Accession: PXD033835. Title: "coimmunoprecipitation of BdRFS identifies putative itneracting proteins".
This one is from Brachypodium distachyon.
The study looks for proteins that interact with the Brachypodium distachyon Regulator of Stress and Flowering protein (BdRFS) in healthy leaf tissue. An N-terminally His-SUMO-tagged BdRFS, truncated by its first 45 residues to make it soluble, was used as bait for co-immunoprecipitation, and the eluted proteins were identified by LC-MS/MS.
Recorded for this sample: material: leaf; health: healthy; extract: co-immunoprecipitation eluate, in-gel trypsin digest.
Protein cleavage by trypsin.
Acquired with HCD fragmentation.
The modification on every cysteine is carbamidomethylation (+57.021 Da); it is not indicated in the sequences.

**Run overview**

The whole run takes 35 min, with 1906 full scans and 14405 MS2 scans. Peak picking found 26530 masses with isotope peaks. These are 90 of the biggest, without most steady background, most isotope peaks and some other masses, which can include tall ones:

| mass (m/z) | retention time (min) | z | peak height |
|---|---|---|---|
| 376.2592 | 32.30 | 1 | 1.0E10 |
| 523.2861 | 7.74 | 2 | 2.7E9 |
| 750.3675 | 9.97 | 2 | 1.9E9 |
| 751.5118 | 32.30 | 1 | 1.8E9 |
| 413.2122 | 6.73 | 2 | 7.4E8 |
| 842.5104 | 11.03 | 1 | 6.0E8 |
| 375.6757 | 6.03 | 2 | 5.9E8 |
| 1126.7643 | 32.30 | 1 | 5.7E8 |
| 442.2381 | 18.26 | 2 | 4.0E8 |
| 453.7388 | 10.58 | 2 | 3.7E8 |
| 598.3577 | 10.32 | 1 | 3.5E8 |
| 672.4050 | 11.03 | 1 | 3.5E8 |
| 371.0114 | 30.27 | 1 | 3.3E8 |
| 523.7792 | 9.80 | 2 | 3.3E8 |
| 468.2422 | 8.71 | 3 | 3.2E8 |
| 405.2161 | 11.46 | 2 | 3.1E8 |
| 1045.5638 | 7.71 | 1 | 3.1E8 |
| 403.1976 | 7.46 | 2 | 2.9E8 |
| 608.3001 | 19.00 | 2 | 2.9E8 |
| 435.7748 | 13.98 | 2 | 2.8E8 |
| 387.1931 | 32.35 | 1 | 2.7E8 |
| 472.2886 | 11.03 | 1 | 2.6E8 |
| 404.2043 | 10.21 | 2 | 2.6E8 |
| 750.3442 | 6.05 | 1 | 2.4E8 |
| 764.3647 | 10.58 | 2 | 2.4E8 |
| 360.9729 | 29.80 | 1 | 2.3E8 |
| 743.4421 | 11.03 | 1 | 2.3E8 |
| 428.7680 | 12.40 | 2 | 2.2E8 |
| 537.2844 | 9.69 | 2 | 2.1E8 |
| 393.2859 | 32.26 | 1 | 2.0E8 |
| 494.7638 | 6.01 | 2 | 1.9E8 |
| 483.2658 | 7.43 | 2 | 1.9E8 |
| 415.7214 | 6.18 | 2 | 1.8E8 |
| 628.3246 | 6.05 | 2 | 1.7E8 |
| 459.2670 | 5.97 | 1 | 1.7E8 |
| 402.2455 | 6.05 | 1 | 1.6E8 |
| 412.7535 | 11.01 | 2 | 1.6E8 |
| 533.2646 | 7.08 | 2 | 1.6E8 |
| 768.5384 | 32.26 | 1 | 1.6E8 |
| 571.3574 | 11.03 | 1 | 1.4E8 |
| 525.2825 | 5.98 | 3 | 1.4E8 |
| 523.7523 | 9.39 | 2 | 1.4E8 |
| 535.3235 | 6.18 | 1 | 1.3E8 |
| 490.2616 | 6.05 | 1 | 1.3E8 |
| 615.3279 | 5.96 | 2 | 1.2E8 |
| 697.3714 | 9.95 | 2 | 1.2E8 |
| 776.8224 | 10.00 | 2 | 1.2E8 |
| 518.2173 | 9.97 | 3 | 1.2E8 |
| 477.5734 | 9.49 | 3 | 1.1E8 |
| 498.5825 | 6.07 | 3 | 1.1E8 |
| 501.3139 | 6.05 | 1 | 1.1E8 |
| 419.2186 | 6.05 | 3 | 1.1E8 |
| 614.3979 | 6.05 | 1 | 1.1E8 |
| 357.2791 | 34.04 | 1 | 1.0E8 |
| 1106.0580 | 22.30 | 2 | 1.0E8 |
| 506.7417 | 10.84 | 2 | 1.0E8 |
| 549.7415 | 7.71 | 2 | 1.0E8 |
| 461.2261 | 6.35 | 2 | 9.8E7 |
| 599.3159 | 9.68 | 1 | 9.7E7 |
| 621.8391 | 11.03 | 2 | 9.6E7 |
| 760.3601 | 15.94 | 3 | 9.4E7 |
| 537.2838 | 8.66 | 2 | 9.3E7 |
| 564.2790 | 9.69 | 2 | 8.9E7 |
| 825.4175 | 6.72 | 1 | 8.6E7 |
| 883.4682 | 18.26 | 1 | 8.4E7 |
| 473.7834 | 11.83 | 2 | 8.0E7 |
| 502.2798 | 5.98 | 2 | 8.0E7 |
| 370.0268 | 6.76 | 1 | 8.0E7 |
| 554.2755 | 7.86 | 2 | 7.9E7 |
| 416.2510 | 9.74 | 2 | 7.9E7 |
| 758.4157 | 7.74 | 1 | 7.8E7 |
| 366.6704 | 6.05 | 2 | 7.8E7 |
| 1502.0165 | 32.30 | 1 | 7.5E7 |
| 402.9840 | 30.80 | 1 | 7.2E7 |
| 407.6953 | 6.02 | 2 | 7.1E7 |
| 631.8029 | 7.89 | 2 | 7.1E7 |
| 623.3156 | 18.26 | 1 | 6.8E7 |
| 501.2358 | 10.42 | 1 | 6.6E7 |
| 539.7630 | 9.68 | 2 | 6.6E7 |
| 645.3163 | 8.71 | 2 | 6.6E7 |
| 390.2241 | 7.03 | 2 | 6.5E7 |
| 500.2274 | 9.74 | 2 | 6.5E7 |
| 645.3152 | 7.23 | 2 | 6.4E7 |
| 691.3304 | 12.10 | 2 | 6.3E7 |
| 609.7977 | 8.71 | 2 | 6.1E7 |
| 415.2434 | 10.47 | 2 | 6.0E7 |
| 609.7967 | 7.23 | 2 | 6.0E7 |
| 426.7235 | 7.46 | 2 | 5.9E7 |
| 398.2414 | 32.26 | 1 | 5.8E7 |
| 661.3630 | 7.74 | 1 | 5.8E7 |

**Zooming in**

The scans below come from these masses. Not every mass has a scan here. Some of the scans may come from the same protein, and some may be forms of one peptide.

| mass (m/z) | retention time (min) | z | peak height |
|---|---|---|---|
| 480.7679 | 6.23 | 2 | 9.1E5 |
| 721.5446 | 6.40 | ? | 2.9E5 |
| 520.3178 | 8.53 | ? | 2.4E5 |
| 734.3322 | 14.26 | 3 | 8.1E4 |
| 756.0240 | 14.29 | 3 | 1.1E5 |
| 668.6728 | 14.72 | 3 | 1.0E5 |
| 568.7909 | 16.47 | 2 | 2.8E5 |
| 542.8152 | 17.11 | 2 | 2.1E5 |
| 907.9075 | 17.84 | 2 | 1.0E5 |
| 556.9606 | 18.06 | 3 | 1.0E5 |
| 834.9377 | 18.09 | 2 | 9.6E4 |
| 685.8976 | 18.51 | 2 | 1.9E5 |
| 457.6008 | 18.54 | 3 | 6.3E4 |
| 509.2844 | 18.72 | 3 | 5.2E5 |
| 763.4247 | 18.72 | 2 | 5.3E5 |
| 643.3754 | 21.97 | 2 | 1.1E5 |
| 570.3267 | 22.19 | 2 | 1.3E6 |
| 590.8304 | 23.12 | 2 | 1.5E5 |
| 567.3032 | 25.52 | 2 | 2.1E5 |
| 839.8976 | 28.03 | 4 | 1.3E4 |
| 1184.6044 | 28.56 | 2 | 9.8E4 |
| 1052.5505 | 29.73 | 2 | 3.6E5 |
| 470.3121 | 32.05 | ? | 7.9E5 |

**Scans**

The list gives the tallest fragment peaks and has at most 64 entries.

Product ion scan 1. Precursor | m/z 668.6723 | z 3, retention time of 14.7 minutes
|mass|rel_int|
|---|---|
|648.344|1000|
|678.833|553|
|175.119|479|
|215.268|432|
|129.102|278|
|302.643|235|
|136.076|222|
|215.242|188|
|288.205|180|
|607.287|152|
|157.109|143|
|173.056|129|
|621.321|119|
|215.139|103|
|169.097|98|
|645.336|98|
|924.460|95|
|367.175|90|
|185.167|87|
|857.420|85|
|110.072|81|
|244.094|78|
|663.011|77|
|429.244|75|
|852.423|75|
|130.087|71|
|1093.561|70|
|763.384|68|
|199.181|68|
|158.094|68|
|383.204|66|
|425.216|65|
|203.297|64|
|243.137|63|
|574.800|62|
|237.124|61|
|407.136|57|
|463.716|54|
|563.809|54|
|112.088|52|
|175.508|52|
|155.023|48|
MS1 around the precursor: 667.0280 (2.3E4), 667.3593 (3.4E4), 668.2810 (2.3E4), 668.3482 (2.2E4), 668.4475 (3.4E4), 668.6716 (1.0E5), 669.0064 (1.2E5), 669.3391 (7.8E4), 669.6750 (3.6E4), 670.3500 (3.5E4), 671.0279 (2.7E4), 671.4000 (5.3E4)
Call: RPEYVPDRIDDPNYVR
Probability correct: 0.99
Runners-up: n/a
From: 2-isopropylmalate synthase (LOC100832390, I1IUJ8)
What each peak is: immonium R-NH3 = 112.088, immonium Y = 136.076, y1-H2O = 157.109, y1-NH3 = 158.094, y1 = 175.119, b3 = 383.204, b9++ = 563.809, b10++ = 621.321, b5 = 645.336, y5 = 648.344, b11++ = 678.833, y6 = 763.384, b7 = 857.420, y15++ = 924.460

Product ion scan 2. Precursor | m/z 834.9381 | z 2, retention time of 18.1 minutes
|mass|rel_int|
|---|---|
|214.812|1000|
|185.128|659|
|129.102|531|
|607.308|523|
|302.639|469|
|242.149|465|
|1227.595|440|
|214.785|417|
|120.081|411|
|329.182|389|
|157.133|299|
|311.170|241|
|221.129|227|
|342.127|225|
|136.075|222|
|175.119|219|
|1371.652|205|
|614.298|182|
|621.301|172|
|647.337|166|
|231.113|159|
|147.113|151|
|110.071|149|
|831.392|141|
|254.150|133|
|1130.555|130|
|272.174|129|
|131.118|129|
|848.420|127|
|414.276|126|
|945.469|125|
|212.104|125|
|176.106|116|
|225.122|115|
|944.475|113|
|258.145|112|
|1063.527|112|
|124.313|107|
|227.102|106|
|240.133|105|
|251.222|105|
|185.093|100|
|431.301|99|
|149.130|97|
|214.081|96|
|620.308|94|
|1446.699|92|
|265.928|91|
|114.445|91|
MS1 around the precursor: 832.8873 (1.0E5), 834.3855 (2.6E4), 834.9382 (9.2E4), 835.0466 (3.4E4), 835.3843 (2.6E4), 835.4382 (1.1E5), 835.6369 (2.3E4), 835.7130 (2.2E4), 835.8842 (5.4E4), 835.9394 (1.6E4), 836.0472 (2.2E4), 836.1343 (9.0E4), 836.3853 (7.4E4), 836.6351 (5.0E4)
Call: IAIGSPGELSHPDTFK
Probability correct: 0.99
Runners-up: n/a
From: Tonoplast intrinsic protein (LOC100843246, I1HVT6)
What each peak is: immonium H = 110.071, immonium F = 120.081, y1-H2O = 129.102, y1 = 147.113, a2 = 157.133, b2 = 185.128, int IGS-H2O = 240.133, int AIG = 242.149, int IGS = 258.145, int AIGS = 329.182, y5 = 607.308, y11++ = 614.298, int PGELSH = 621.301, y7 = 831.392, y8 = 944.475, y10 = 1130.555, y11 = 1227.595, y13 = 1371.652

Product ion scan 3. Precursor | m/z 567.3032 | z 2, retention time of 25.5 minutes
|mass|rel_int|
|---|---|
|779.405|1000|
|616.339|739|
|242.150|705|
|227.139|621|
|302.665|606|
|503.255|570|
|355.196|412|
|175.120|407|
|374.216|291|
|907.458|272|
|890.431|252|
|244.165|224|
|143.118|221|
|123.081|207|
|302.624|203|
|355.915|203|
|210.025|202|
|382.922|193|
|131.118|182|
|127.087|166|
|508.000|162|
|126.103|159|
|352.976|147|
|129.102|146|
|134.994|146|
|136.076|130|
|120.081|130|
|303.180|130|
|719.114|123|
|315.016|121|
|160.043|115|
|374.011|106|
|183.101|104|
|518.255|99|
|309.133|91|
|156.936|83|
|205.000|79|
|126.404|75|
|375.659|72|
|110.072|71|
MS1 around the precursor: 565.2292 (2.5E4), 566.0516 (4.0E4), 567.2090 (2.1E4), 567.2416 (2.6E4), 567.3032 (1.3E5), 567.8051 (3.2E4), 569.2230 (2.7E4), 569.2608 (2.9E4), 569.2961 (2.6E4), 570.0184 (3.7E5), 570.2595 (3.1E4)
Call: (+42.01)-ALQYIEAQR
Probability correct: 0.99
Runners-up: n/a
From: PCI domain-containing protein (LOC100841254, I1I6J0)
What each peak is: immonium Y = 136.076, y1 = 175.120, b2 = 227.139, int LQ = 242.150, y2 = 303.180, b3 = 355.196, y3 = 374.216, y4 = 503.255, b4 = 518.255, y5 = 616.339, y6 = 779.405, y7-NH3 = 890.431, y7 = 907.458

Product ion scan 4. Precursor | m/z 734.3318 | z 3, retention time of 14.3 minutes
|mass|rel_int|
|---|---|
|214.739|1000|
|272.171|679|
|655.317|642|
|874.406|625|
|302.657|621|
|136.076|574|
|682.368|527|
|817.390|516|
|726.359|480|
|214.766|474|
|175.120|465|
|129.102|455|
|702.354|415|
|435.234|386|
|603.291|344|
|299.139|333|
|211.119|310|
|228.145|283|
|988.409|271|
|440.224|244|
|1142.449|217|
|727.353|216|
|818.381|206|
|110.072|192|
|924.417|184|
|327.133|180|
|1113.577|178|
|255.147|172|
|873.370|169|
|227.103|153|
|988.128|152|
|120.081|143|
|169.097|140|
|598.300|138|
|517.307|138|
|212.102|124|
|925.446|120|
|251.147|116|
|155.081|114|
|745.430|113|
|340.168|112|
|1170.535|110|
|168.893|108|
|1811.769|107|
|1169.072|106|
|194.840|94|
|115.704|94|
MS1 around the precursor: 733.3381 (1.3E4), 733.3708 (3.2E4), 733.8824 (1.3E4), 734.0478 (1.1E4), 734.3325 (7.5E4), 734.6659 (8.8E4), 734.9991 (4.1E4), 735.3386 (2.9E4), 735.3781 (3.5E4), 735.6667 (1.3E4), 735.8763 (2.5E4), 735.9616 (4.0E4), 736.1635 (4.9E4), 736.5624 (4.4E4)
Call: ARPDYVDGPGGQDM(+15.99)AGYYPR
Probability correct: 0.99
Runners-up: n/a
From: RRM domain-containing protein (LOC100836479, A0A0Q3FM32)
What each peak is: immonium Y = 136.076, int GP = 155.081, y1 = 175.120, b2-NH3 = 211.119, b4-NH3++ = 212.102, b2 = 228.145, y2-NH3 = 255.147, y2 = 272.171, int YY-CO = 299.139, int YY = 327.133, y3 = 435.234, b4 = 440.224, y4 = 598.300, b5 = 603.291, y5 = 655.317, b6 = 702.354, y6 = 726.359, b7 = 817.390, b8 = 874.406, y8-CH4SO = 924.417, y8 = 988.409

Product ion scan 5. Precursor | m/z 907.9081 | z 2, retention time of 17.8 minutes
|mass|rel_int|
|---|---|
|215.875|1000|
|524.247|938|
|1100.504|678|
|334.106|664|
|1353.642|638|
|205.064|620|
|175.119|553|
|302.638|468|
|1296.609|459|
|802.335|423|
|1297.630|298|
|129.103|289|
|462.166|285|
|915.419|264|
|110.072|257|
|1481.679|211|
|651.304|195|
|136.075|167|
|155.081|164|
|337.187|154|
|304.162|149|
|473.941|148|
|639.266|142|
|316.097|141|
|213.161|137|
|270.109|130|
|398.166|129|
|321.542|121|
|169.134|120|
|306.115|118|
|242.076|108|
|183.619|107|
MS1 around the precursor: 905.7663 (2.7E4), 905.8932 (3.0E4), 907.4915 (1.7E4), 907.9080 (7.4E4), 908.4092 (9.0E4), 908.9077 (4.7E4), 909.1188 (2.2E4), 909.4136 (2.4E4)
Call: M(+15.99)GEQGPVGQIYDGYER
Probability correct: 0.99
Runners-up: n/a
From: C3H1-type domain-containing protein (LOC100841804, A0A2K2CJA2)
What each peak is: immonium Y = 136.075, int GP = 155.081, y1 = 175.119, b2 = 205.064, b3-CH4SO = 270.109, y2 = 304.162, a3 = 306.115, b3-H2O = 316.097, b3 = 334.106, b4-CH4SO = 398.166, b4 = 462.166, y4 = 524.247, y5 = 639.266, b7-CH4SO = 651.304, y6 = 802.335, y7 = 915.419, y9 = 1100.504, y11 = 1296.609, y12 = 1353.642

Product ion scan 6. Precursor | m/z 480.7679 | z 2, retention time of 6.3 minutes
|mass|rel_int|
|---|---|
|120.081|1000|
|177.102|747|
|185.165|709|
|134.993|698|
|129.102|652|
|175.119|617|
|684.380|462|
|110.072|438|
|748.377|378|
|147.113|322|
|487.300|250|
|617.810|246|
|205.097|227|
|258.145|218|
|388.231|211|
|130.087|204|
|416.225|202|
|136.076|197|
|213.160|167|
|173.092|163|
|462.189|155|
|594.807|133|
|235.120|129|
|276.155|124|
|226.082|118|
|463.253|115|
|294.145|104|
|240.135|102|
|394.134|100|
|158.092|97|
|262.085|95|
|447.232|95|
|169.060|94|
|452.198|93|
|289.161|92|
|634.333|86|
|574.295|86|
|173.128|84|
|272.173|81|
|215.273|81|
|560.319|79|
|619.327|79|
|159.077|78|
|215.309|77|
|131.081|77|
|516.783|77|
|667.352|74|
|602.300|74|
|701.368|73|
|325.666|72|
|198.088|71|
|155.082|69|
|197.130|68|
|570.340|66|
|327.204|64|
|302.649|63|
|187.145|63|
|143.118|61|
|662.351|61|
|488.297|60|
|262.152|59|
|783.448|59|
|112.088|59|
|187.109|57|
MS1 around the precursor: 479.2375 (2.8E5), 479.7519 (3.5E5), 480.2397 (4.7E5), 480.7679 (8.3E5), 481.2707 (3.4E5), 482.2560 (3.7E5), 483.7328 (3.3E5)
Call: LVNM(+15.99)VVNR
Probability correct: 0.99
Runners-up: n/a
From: Small ribosomal subunit protein uS7c (rps7, B3TN94)
What each peak is: immonium R-NH3 = 112.088, y1-NH3 = 158.092, y1 = 175.119, a2 = 185.165, b2 = 213.160, y2 = 289.161, b3 = 327.204, y3 = 388.231, y4 = 487.300, y5-CH4SO = 570.340, y5 = 634.333, y6-CH4SO = 684.380, y6 = 748.377, y7-CH4SO = 783.448

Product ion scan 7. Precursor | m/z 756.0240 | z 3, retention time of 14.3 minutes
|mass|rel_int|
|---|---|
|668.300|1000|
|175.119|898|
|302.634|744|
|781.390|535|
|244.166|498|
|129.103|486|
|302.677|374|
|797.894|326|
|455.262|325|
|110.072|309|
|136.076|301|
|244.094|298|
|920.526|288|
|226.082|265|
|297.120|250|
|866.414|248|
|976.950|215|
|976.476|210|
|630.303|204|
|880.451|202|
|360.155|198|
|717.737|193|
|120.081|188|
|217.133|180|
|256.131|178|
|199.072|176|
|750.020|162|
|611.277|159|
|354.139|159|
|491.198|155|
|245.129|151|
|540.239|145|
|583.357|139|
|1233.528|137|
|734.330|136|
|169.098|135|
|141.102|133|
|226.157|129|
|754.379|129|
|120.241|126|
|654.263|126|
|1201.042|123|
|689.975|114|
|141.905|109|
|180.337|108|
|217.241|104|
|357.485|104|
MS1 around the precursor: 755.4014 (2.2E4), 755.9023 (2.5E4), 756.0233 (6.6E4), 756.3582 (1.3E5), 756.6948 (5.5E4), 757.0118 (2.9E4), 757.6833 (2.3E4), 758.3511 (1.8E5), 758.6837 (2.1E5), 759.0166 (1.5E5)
Call: ENAGYHSLRDNEVLGASYDR
Probability correct: 0.99
Runners-up: n/a
From: RRM domain-containing protein (LOC100836479, A0A0Q3FM32)
What each peak is: immonium H = 110.072, immonium Y = 136.076, y1 = 175.119, b2-H2O = 226.082, b2 = 244.094, b3-H2O = 297.120, b4-H2O = 354.139, y4 = 540.239, y5 = 611.277, b6-H2O = 654.263, y6 = 668.300, b13-H2O++ = 734.330, parent-H2O+++ = 750.020, y13++ = 754.379, y7 = 781.390, y14++ = 797.894, y15++ = 866.414, y8 = 880.451, y17++ = 976.476

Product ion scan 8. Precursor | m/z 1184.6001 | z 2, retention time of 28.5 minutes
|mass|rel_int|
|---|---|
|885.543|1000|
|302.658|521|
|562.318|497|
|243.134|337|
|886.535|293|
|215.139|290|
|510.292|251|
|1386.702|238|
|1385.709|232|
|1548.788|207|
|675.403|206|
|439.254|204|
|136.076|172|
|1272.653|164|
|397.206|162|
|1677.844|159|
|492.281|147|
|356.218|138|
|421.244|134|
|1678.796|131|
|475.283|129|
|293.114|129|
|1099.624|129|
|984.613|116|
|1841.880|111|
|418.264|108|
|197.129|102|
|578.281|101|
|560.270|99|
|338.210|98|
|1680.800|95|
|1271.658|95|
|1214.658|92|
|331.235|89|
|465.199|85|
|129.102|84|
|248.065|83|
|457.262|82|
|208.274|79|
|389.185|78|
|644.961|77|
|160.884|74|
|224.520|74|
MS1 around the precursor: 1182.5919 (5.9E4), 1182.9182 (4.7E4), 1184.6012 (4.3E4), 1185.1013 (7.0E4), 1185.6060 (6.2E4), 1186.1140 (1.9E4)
Call: ELLTAYEYNGDDVPIISGSALK
Probability correct: 0.99
Runners-up: n/a
From: Elongation factor Tu (LOC100830133, I1IB68)
What each peak is: y1-H2O = 129.102, immonium Y = 136.076, int VP = 197.129, a2 = 215.139, b2 = 243.134, int YE = 293.114, y3 = 331.235, b3-H2O = 338.210, b3 = 356.218, y4 = 418.264, b4-H2O = 439.254, b4 = 457.262, int TAYE = 465.199, y5 = 475.283, b5-H2O = 510.292, y6 = 562.318, y7 = 675.403, y9 = 885.543, y10 = 984.613, y11 = 1099.624, y12 = 1214.658, y14 = 1385.709, y14 isotope = 1386.702, y15 = 1548.788, y16 = 1677.844

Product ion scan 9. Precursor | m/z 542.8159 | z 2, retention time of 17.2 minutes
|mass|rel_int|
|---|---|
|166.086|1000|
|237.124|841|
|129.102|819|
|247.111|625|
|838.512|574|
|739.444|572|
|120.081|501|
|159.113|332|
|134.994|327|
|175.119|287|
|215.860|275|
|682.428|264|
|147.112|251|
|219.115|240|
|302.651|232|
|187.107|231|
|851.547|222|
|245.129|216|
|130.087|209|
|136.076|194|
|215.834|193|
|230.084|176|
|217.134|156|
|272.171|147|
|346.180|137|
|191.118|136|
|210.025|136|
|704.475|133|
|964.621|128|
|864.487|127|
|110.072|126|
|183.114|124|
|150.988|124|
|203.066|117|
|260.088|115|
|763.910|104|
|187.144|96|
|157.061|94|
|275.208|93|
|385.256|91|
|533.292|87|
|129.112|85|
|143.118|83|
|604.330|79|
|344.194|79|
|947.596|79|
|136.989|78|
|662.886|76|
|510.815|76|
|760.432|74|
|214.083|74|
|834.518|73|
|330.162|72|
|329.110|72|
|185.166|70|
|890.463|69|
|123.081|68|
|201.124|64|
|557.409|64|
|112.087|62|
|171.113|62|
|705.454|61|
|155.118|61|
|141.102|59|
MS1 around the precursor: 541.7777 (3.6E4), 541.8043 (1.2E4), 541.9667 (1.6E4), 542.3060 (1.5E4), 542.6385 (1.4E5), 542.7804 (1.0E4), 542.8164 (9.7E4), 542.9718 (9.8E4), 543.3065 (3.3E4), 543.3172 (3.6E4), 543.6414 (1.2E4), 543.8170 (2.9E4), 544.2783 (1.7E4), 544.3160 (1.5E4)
Call: VM(+15.99)VGPTVLPR
Probability correct: 0.99
Runners-up: n/a
From: Beta-hexosaminidase (LOC100827516, I1H7Z8)
What each peak is: immonium R-NH3 = 112.087, immonium R = 129.112, y1 = 175.119, b2-CH4SO = 183.114, a2 = 219.115, b2 = 247.111, y2 = 272.171, b3 = 346.180, y3 = 385.256, parent-CH4SO++ = 510.815, y6 = 682.428, y7 = 739.444, y8 = 838.512

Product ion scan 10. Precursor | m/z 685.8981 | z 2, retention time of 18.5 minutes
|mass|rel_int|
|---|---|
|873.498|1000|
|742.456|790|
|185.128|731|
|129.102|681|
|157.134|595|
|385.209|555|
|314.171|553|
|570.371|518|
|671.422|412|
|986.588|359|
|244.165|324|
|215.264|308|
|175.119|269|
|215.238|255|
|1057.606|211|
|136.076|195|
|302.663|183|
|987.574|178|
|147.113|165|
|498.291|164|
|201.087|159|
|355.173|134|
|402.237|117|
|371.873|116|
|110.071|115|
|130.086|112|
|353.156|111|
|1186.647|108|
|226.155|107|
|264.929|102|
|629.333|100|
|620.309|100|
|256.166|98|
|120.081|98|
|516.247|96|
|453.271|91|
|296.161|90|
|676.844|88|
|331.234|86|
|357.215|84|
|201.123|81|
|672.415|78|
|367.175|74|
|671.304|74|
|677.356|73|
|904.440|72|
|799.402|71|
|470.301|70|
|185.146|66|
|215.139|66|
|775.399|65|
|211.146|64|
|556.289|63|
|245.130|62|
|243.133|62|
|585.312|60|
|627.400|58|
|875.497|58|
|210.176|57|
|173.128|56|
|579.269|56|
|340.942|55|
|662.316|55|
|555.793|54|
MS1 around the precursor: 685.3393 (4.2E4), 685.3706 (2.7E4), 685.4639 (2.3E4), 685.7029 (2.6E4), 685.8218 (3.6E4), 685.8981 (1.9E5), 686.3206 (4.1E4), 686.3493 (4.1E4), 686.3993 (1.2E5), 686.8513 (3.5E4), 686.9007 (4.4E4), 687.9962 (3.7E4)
Call: ALEALMATPGIKR
Probability correct: 0.99
Runners-up: n/a
From: Elongation factor Tu (LOC100830133, I1IB68)
What each peak is: a2 = 157.134, y1 = 175.119, b2 = 185.128, int EA = 201.087, int LE-CO = 215.139, int LE = 243.133, int LM = 245.130, b3-H2O = 296.161, b3 = 314.171, a4 = 357.215, b4 = 385.209, b5 = 498.291, y5 = 570.371, b6 = 629.333, y6 = 671.422, y7 = 742.456, y8 = 873.498, y9 = 986.588

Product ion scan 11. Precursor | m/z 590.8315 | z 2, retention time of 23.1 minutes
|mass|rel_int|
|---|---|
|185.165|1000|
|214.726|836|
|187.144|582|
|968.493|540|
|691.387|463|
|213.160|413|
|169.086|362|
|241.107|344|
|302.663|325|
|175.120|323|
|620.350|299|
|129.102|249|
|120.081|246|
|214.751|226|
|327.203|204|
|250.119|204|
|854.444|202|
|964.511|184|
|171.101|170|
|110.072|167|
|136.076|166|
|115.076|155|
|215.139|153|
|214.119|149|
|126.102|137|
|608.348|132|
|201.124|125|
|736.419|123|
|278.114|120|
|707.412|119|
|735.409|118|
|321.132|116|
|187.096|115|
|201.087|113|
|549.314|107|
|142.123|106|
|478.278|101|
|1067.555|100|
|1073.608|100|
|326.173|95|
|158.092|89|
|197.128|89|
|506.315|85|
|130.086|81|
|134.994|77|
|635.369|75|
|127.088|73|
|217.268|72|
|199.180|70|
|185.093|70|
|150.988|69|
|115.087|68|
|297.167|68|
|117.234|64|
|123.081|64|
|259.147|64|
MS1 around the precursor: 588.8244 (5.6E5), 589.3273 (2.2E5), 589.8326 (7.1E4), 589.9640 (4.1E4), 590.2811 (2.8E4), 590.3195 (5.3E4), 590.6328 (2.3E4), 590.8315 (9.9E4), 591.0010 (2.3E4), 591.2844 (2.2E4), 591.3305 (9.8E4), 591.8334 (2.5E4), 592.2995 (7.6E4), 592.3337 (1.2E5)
Call: IVNYAAAFGVR
Probability correct: 0.99
Runners-up: n/a
From: Beta-hexosaminidase (LOC100827516, I1H7Z8)
What each peak is: immonium F = 120.081, immonium Y = 136.076, y1-NH3 = 158.092, y1 = 175.120, a2 = 185.165, b2 = 213.160, int AAA = 214.119, b3 = 327.203, y4 = 478.278, y5 = 549.314, y6 = 620.350, y7 = 691.387, y8 = 854.444, y9 = 968.493, y10 = 1067.555

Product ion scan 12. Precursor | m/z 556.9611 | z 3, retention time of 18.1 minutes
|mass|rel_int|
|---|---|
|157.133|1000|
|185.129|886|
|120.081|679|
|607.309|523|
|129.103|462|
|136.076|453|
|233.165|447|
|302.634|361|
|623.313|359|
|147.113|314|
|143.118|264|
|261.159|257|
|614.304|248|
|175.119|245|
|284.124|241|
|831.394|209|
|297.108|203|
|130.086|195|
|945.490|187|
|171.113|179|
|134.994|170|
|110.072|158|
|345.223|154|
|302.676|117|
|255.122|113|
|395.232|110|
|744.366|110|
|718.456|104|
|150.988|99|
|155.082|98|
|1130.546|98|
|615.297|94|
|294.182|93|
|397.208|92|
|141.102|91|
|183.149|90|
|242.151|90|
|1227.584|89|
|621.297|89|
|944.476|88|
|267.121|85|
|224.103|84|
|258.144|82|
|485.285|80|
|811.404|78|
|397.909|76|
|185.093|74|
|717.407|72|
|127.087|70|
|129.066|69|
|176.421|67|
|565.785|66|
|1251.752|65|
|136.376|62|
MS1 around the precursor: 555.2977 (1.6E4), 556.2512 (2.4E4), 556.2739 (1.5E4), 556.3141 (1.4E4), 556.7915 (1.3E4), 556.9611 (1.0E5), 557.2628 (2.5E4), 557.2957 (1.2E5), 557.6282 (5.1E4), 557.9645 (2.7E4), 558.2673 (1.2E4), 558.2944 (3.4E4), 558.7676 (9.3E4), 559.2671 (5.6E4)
Same neutral mass as scan 2, in a different charge state and at about the same time. Shared peaks include that scan's b2, y1, y5, y7, y8, y10, y11 and y11++.
Call: IAIGSPGELSHPDTFK
Probability correct: 0.99
Runners-up: n/a
From: Tonoplast intrinsic protein (LOC100843246, I1HVT6)
What each peak is: immonium H = 110.072, immonium F = 120.081, int PG-CO = 127.087, y1-H2O = 129.103, y1-NH3 = 130.086, int IG-CO = 143.118, y1 = 147.113, int PG = 155.082, a2 = 157.133, int IG = 171.113, int SP = 185.093, b2 = 185.129, int AIG = 242.151, int IGS = 258.144, int PGE = 284.124, y2 = 294.182, y3 = 395.232, int PGEL = 397.208, y10++ = 565.785, y5 = 607.309, y11++ = 614.304, int PGELSH = 621.297, y6 = 744.366, y7 = 831.394, y8 = 944.476, y10 = 1130.546, y11 = 1227.584

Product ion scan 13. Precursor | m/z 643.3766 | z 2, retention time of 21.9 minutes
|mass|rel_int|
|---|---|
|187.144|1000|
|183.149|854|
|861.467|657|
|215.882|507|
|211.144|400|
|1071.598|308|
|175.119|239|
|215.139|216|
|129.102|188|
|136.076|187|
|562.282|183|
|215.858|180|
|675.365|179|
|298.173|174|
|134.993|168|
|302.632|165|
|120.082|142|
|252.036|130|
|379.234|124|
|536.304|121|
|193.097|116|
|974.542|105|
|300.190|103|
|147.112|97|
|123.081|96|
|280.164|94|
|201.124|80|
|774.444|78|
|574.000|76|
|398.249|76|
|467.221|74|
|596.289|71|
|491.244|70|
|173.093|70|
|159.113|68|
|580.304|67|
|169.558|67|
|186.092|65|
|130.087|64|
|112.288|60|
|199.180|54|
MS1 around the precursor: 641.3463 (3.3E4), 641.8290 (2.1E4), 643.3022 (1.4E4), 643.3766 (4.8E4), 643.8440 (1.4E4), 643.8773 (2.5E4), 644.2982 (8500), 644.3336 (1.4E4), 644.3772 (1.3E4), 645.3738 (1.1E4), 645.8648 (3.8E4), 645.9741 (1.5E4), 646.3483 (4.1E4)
Call: TIPLSVIADQTK
Probability correct: 0.99
Runners-up: n/a
From: PCI domain-containing protein (LOC100841254, I1I6J0)
What each peak is: y1-H2O = 129.102, y1-NH3 = 130.087, y1 = 147.112, a2 = 187.144, b2 = 215.139, int PLS-H2O = 280.164, int PLS = 298.173, int LSV = 300.190, y4 = 491.244, y10++ = 536.304, y5 = 562.282, y6 = 675.365, y7 = 774.444, y8 = 861.467, y9 = 974.542, y10 = 1071.598

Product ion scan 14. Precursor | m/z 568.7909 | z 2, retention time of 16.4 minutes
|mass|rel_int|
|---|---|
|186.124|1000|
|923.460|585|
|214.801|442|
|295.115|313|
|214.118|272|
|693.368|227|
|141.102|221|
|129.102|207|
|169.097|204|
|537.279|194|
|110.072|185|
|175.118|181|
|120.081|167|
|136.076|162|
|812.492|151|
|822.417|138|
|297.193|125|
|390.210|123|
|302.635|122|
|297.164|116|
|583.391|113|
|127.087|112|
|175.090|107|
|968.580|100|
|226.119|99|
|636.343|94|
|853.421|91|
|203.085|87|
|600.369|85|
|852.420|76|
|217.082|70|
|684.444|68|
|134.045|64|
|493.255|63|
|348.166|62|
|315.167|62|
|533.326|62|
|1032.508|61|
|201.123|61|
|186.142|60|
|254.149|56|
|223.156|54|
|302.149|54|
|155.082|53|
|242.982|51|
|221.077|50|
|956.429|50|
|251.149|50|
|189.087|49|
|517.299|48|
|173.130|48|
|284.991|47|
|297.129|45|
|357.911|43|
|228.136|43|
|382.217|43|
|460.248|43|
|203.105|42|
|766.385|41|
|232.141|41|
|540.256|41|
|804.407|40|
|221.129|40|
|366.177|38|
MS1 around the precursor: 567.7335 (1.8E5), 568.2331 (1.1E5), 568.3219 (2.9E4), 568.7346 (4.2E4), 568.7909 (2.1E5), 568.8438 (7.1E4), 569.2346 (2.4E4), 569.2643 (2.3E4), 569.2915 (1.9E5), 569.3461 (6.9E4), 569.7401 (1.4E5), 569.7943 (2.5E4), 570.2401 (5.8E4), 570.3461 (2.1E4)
Call: NVTESLNFGR
Probability correct: 0.99
Runners-up: n/a
From: C3H1-type domain-containing protein (LOC100841804, A0A2K2CJA2)
What each peak is: immonium F = 120.081, y1 = 175.118, a2 = 186.124, b2 = 214.118, y2 = 232.141, b3 = 315.167, y4 = 493.255, y6 = 693.368, y7-H2O = 804.407, y7 = 822.417, y8 = 923.460

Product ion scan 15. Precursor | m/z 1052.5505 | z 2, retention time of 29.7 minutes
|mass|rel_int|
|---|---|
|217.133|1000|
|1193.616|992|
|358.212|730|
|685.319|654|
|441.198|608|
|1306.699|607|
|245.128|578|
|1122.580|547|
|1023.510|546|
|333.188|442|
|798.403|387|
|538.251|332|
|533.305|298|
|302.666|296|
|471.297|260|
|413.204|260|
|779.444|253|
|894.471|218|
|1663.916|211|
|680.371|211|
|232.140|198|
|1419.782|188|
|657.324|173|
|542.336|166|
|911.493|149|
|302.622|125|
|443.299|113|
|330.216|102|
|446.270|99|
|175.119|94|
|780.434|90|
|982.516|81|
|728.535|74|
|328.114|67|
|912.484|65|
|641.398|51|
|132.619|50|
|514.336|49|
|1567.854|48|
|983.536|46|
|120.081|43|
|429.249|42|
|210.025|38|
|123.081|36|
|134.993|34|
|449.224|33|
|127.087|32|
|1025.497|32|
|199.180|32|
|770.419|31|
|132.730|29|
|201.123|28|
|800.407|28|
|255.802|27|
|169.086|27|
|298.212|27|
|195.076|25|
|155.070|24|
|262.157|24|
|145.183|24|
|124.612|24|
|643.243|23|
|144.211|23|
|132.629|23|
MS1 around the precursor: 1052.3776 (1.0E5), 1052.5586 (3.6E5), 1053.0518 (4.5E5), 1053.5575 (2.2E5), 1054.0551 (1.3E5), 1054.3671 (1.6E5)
Call: (-17.03)-QTDLPFLLAVEDVFSITGR
Probability correct: 0.99
Runners-up: n/a
From: Elongation factor Tu (LOC100830133, I1IB68)
What each peak is: immonium F = 120.081, y1 = 175.119, b2-H2O = 195.076, int SI = 201.123, int PF-CO = 217.133, y2 = 232.140, int PF = 245.128, int LLA = 298.212, b3 = 328.114, y3 = 333.188, int LPF = 358.212, a4 = 413.204, y4-NH3 = 429.249, b4 = 441.198, y4 = 446.270, int LPFL = 471.297, y5 = 533.305, b5 = 538.251, int PFLLA = 542.336, int PFLLAV = 641.398, a6 = 657.324, y6 = 680.371, b6 = 685.319, y7 = 779.444, b7 = 798.403, y8 = 894.471, b8 = 911.493, b9 = 982.516, y9 = 1023.510, y10 = 1122.580, y11 = 1193.616, y12 = 1306.699, y13 = 1419.782, y15 = 1663.916

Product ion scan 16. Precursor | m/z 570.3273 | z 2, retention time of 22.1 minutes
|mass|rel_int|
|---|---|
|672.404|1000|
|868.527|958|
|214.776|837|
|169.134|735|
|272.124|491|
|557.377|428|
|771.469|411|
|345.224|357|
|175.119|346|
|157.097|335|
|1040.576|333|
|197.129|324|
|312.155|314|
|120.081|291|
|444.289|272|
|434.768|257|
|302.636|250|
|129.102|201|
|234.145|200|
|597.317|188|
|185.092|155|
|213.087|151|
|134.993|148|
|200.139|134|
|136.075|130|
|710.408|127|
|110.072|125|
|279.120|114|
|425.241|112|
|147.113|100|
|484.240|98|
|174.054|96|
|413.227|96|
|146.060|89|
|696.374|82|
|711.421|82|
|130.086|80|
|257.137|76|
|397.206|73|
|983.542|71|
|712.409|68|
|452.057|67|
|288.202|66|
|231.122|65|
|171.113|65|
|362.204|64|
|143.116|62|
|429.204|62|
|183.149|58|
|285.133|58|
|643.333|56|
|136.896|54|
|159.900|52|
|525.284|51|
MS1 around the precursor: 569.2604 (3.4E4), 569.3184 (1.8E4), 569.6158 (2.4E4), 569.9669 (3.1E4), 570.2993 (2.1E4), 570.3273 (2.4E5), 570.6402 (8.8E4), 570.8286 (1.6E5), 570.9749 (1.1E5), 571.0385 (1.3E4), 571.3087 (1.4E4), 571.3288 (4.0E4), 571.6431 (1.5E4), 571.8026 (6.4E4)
Call: VGDPVDLVGIR
Probability correct: 0.99
Runners-up: n/a
From: Elongation factor Tu (LOC100830133, I1IB68)
What each peak is: a2 = 129.102, int GI-CO = 143.116, b2 = 157.097, int PV-CO = 169.134, int GI = 171.113, y1 = 175.119, int DP-CO = 185.092, int PV = 197.129, int DP = 213.087, b3 = 272.124, y2 = 288.202, int DPV = 312.155, y3 = 345.224, int PVDL = 425.241, y8++ = 434.768, y4 = 444.289, y5 = 557.377, y6 = 672.404, y7 = 771.469, y8 = 868.527, y9 = 983.542, y10 = 1040.576

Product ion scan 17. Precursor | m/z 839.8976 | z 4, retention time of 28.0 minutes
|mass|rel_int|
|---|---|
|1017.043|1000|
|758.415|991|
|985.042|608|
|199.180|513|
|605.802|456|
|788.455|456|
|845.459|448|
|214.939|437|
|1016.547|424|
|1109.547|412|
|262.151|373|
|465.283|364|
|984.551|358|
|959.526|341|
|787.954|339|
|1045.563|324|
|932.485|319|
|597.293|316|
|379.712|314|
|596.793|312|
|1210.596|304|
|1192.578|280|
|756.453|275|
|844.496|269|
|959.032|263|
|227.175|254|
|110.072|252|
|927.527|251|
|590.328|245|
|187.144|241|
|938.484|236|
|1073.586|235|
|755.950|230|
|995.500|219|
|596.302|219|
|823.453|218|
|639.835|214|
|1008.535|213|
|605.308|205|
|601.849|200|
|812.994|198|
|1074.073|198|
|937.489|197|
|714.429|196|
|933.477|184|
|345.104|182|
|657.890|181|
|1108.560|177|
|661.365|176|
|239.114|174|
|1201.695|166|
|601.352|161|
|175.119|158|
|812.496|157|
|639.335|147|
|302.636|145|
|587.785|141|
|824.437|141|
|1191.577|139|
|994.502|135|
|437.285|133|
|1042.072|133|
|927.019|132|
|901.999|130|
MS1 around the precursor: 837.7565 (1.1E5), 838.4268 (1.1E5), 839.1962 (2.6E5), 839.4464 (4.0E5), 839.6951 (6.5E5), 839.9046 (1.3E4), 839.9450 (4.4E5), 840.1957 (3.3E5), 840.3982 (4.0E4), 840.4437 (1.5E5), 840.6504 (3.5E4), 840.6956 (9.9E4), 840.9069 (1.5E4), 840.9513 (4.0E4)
Call: no confident match

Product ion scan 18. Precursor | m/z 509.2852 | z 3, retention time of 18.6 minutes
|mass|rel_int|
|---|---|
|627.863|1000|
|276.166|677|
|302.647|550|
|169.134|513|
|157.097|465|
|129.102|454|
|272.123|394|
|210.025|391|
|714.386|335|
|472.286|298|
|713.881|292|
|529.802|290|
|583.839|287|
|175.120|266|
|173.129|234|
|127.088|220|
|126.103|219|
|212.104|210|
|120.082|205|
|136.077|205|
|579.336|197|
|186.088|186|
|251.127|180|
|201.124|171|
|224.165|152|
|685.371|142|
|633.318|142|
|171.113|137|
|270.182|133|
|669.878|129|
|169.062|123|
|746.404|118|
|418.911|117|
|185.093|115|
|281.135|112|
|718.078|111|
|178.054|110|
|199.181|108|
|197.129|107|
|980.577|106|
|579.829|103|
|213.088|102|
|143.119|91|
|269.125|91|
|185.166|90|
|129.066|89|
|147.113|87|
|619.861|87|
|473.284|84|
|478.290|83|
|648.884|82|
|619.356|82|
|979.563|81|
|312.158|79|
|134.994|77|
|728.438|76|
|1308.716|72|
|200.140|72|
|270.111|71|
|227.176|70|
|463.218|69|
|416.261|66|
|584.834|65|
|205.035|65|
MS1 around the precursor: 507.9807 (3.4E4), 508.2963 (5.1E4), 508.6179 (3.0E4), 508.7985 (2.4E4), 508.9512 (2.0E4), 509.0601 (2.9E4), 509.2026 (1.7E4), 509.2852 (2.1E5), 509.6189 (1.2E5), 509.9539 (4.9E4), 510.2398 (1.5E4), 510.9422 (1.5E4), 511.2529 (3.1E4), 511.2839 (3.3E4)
Compared with scan 16, the neutral mass is about 386.19 Da heavier. Recurring here: scan 16's b2, b3 and y1. Shifted by that mass, divided by the ion's charge: that scan's y8++ to 627.863 (y11++ here).
Call: VGDPVDLVGIRETR
Probability correct: 0.99
Runners-up: n/a
From: Elongation factor Tu (LOC100830133, I1IB68)
What each peak is: a2 = 129.102, int GI-CO = 143.119, b2 = 157.097, int PV-CO = 169.134, int GI = 171.113, y1 = 175.120, int DP-CO = 185.093, int PV = 197.129, int DP = 213.088, int GDP = 270.111, int LVG = 270.182, b3 = 272.123, y2 = 276.166, y11+++ = 418.911, y8++ = 472.286, y9++ = 529.802, y10++ = 579.336, y11-NH3++ = 619.356, y11-NH3++ isotope = 619.861, y11++ = 627.863, y12++ = 685.371, y13++ = 713.881, y6-NH3 = 714.386

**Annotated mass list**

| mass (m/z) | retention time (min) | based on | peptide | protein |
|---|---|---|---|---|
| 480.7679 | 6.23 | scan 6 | LVNM(+15.99)VVNR | rps7 |
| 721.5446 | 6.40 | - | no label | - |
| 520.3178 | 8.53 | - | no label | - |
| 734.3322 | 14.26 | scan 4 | ARPDYVDGPGGQDM(+15.99)AGYYPR | RRM domain-containing protein (A0A0Q3FM32) |
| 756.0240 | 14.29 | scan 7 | ENAGYHSLRDNEVLGASYDR | RRM domain-containing protein (A0A0Q3FM32) |
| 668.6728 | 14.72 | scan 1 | RPEYVPDRIDDPNYVR | 2-isopropylmalate synthase (I1IUJ8) |
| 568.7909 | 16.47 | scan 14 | NVTESLNFGR | C3H1-type domain-containing protein (A0A2K2CJA2) |
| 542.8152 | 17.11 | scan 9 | VM(+15.99)VGPTVLPR | Beta-hexosaminidase (I1H7Z8) |
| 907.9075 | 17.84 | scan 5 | M(+15.99)GEQGPVGQIYDGYER | C3H1-type domain-containing protein (A0A2K2CJA2) |
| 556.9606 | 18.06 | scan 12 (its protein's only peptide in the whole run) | IAIGSPGELSHPDTFK | Tonoplast intrinsic protein (I1HVT6) (rests on one peptide) |
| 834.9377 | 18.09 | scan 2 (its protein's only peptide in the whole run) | IAIGSPGELSHPDTFK | Tonoplast intrinsic protein (I1HVT6) (rests on one peptide) |
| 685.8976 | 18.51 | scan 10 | ALEALMATPGIKR | Elongation factor Tu (I1IB68) |
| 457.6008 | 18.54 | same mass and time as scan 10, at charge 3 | ALEALMATPGIKR | Elongation factor Tu (I1IB68) |
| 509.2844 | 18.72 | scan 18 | VGDPVDLVGIRETR | Elongation factor Tu (I1IB68) |
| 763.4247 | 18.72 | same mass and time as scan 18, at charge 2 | VGDPVDLVGIRETR | Elongation factor Tu (I1IB68) |
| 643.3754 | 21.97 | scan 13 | TIPLSVIADQTK | PCI domain-containing protein (I1I6J0) |
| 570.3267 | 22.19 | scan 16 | VGDPVDLVGIR | Elongation factor Tu (I1IB68) |
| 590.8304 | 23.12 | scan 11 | IVNYAAAFGVR | Beta-hexosaminidase (I1H7Z8) |
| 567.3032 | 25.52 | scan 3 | (+42.01)-ALQYIEAQR | PCI domain-containing protein (I1I6J0) |
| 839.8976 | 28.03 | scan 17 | no label | - |
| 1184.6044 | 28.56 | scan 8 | ELLTAYEYNGDDVPIISGSALK | Elongation factor Tu (I1IB68) |
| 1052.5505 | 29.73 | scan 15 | (-17.03)-QTDLPFLLAVEDVFSITGR | Elongation factor Tu (I1IB68) |
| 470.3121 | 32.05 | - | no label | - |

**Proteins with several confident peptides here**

- Scans 3 and 13: 2 peptides of PCI domain-containing protein (LOC100841254, I1I6J0). These scans cover residues 2-10 and 298-309 of its 385 residues.
- Scans 4 and 7: 2 peptides of RRM domain-containing protein (LOC100836479, A0A0Q3FM32). These scans cover residues 84-123 of its 296 residues.
- Scans 5 and 14: 2 peptides of C3H1-type domain-containing protein (LOC100841804, A0A2K2CJA2). These scans cover residues 423-438 and 607-616 of its 785 residues.
- Scans 8, 10, 15, 16 and 18: 5 peptides of Elongation factor Tu (LOC100830133, I1IB68). These scans cover residues 218-252, 278-296 and 311-324 of its 471 residues.
- Scans 9 and 11: 2 peptides of Beta-hexosaminidase (LOC100827516, I1H7Z8). These scans cover residues 259-269 and 405-414 of its 598 residues.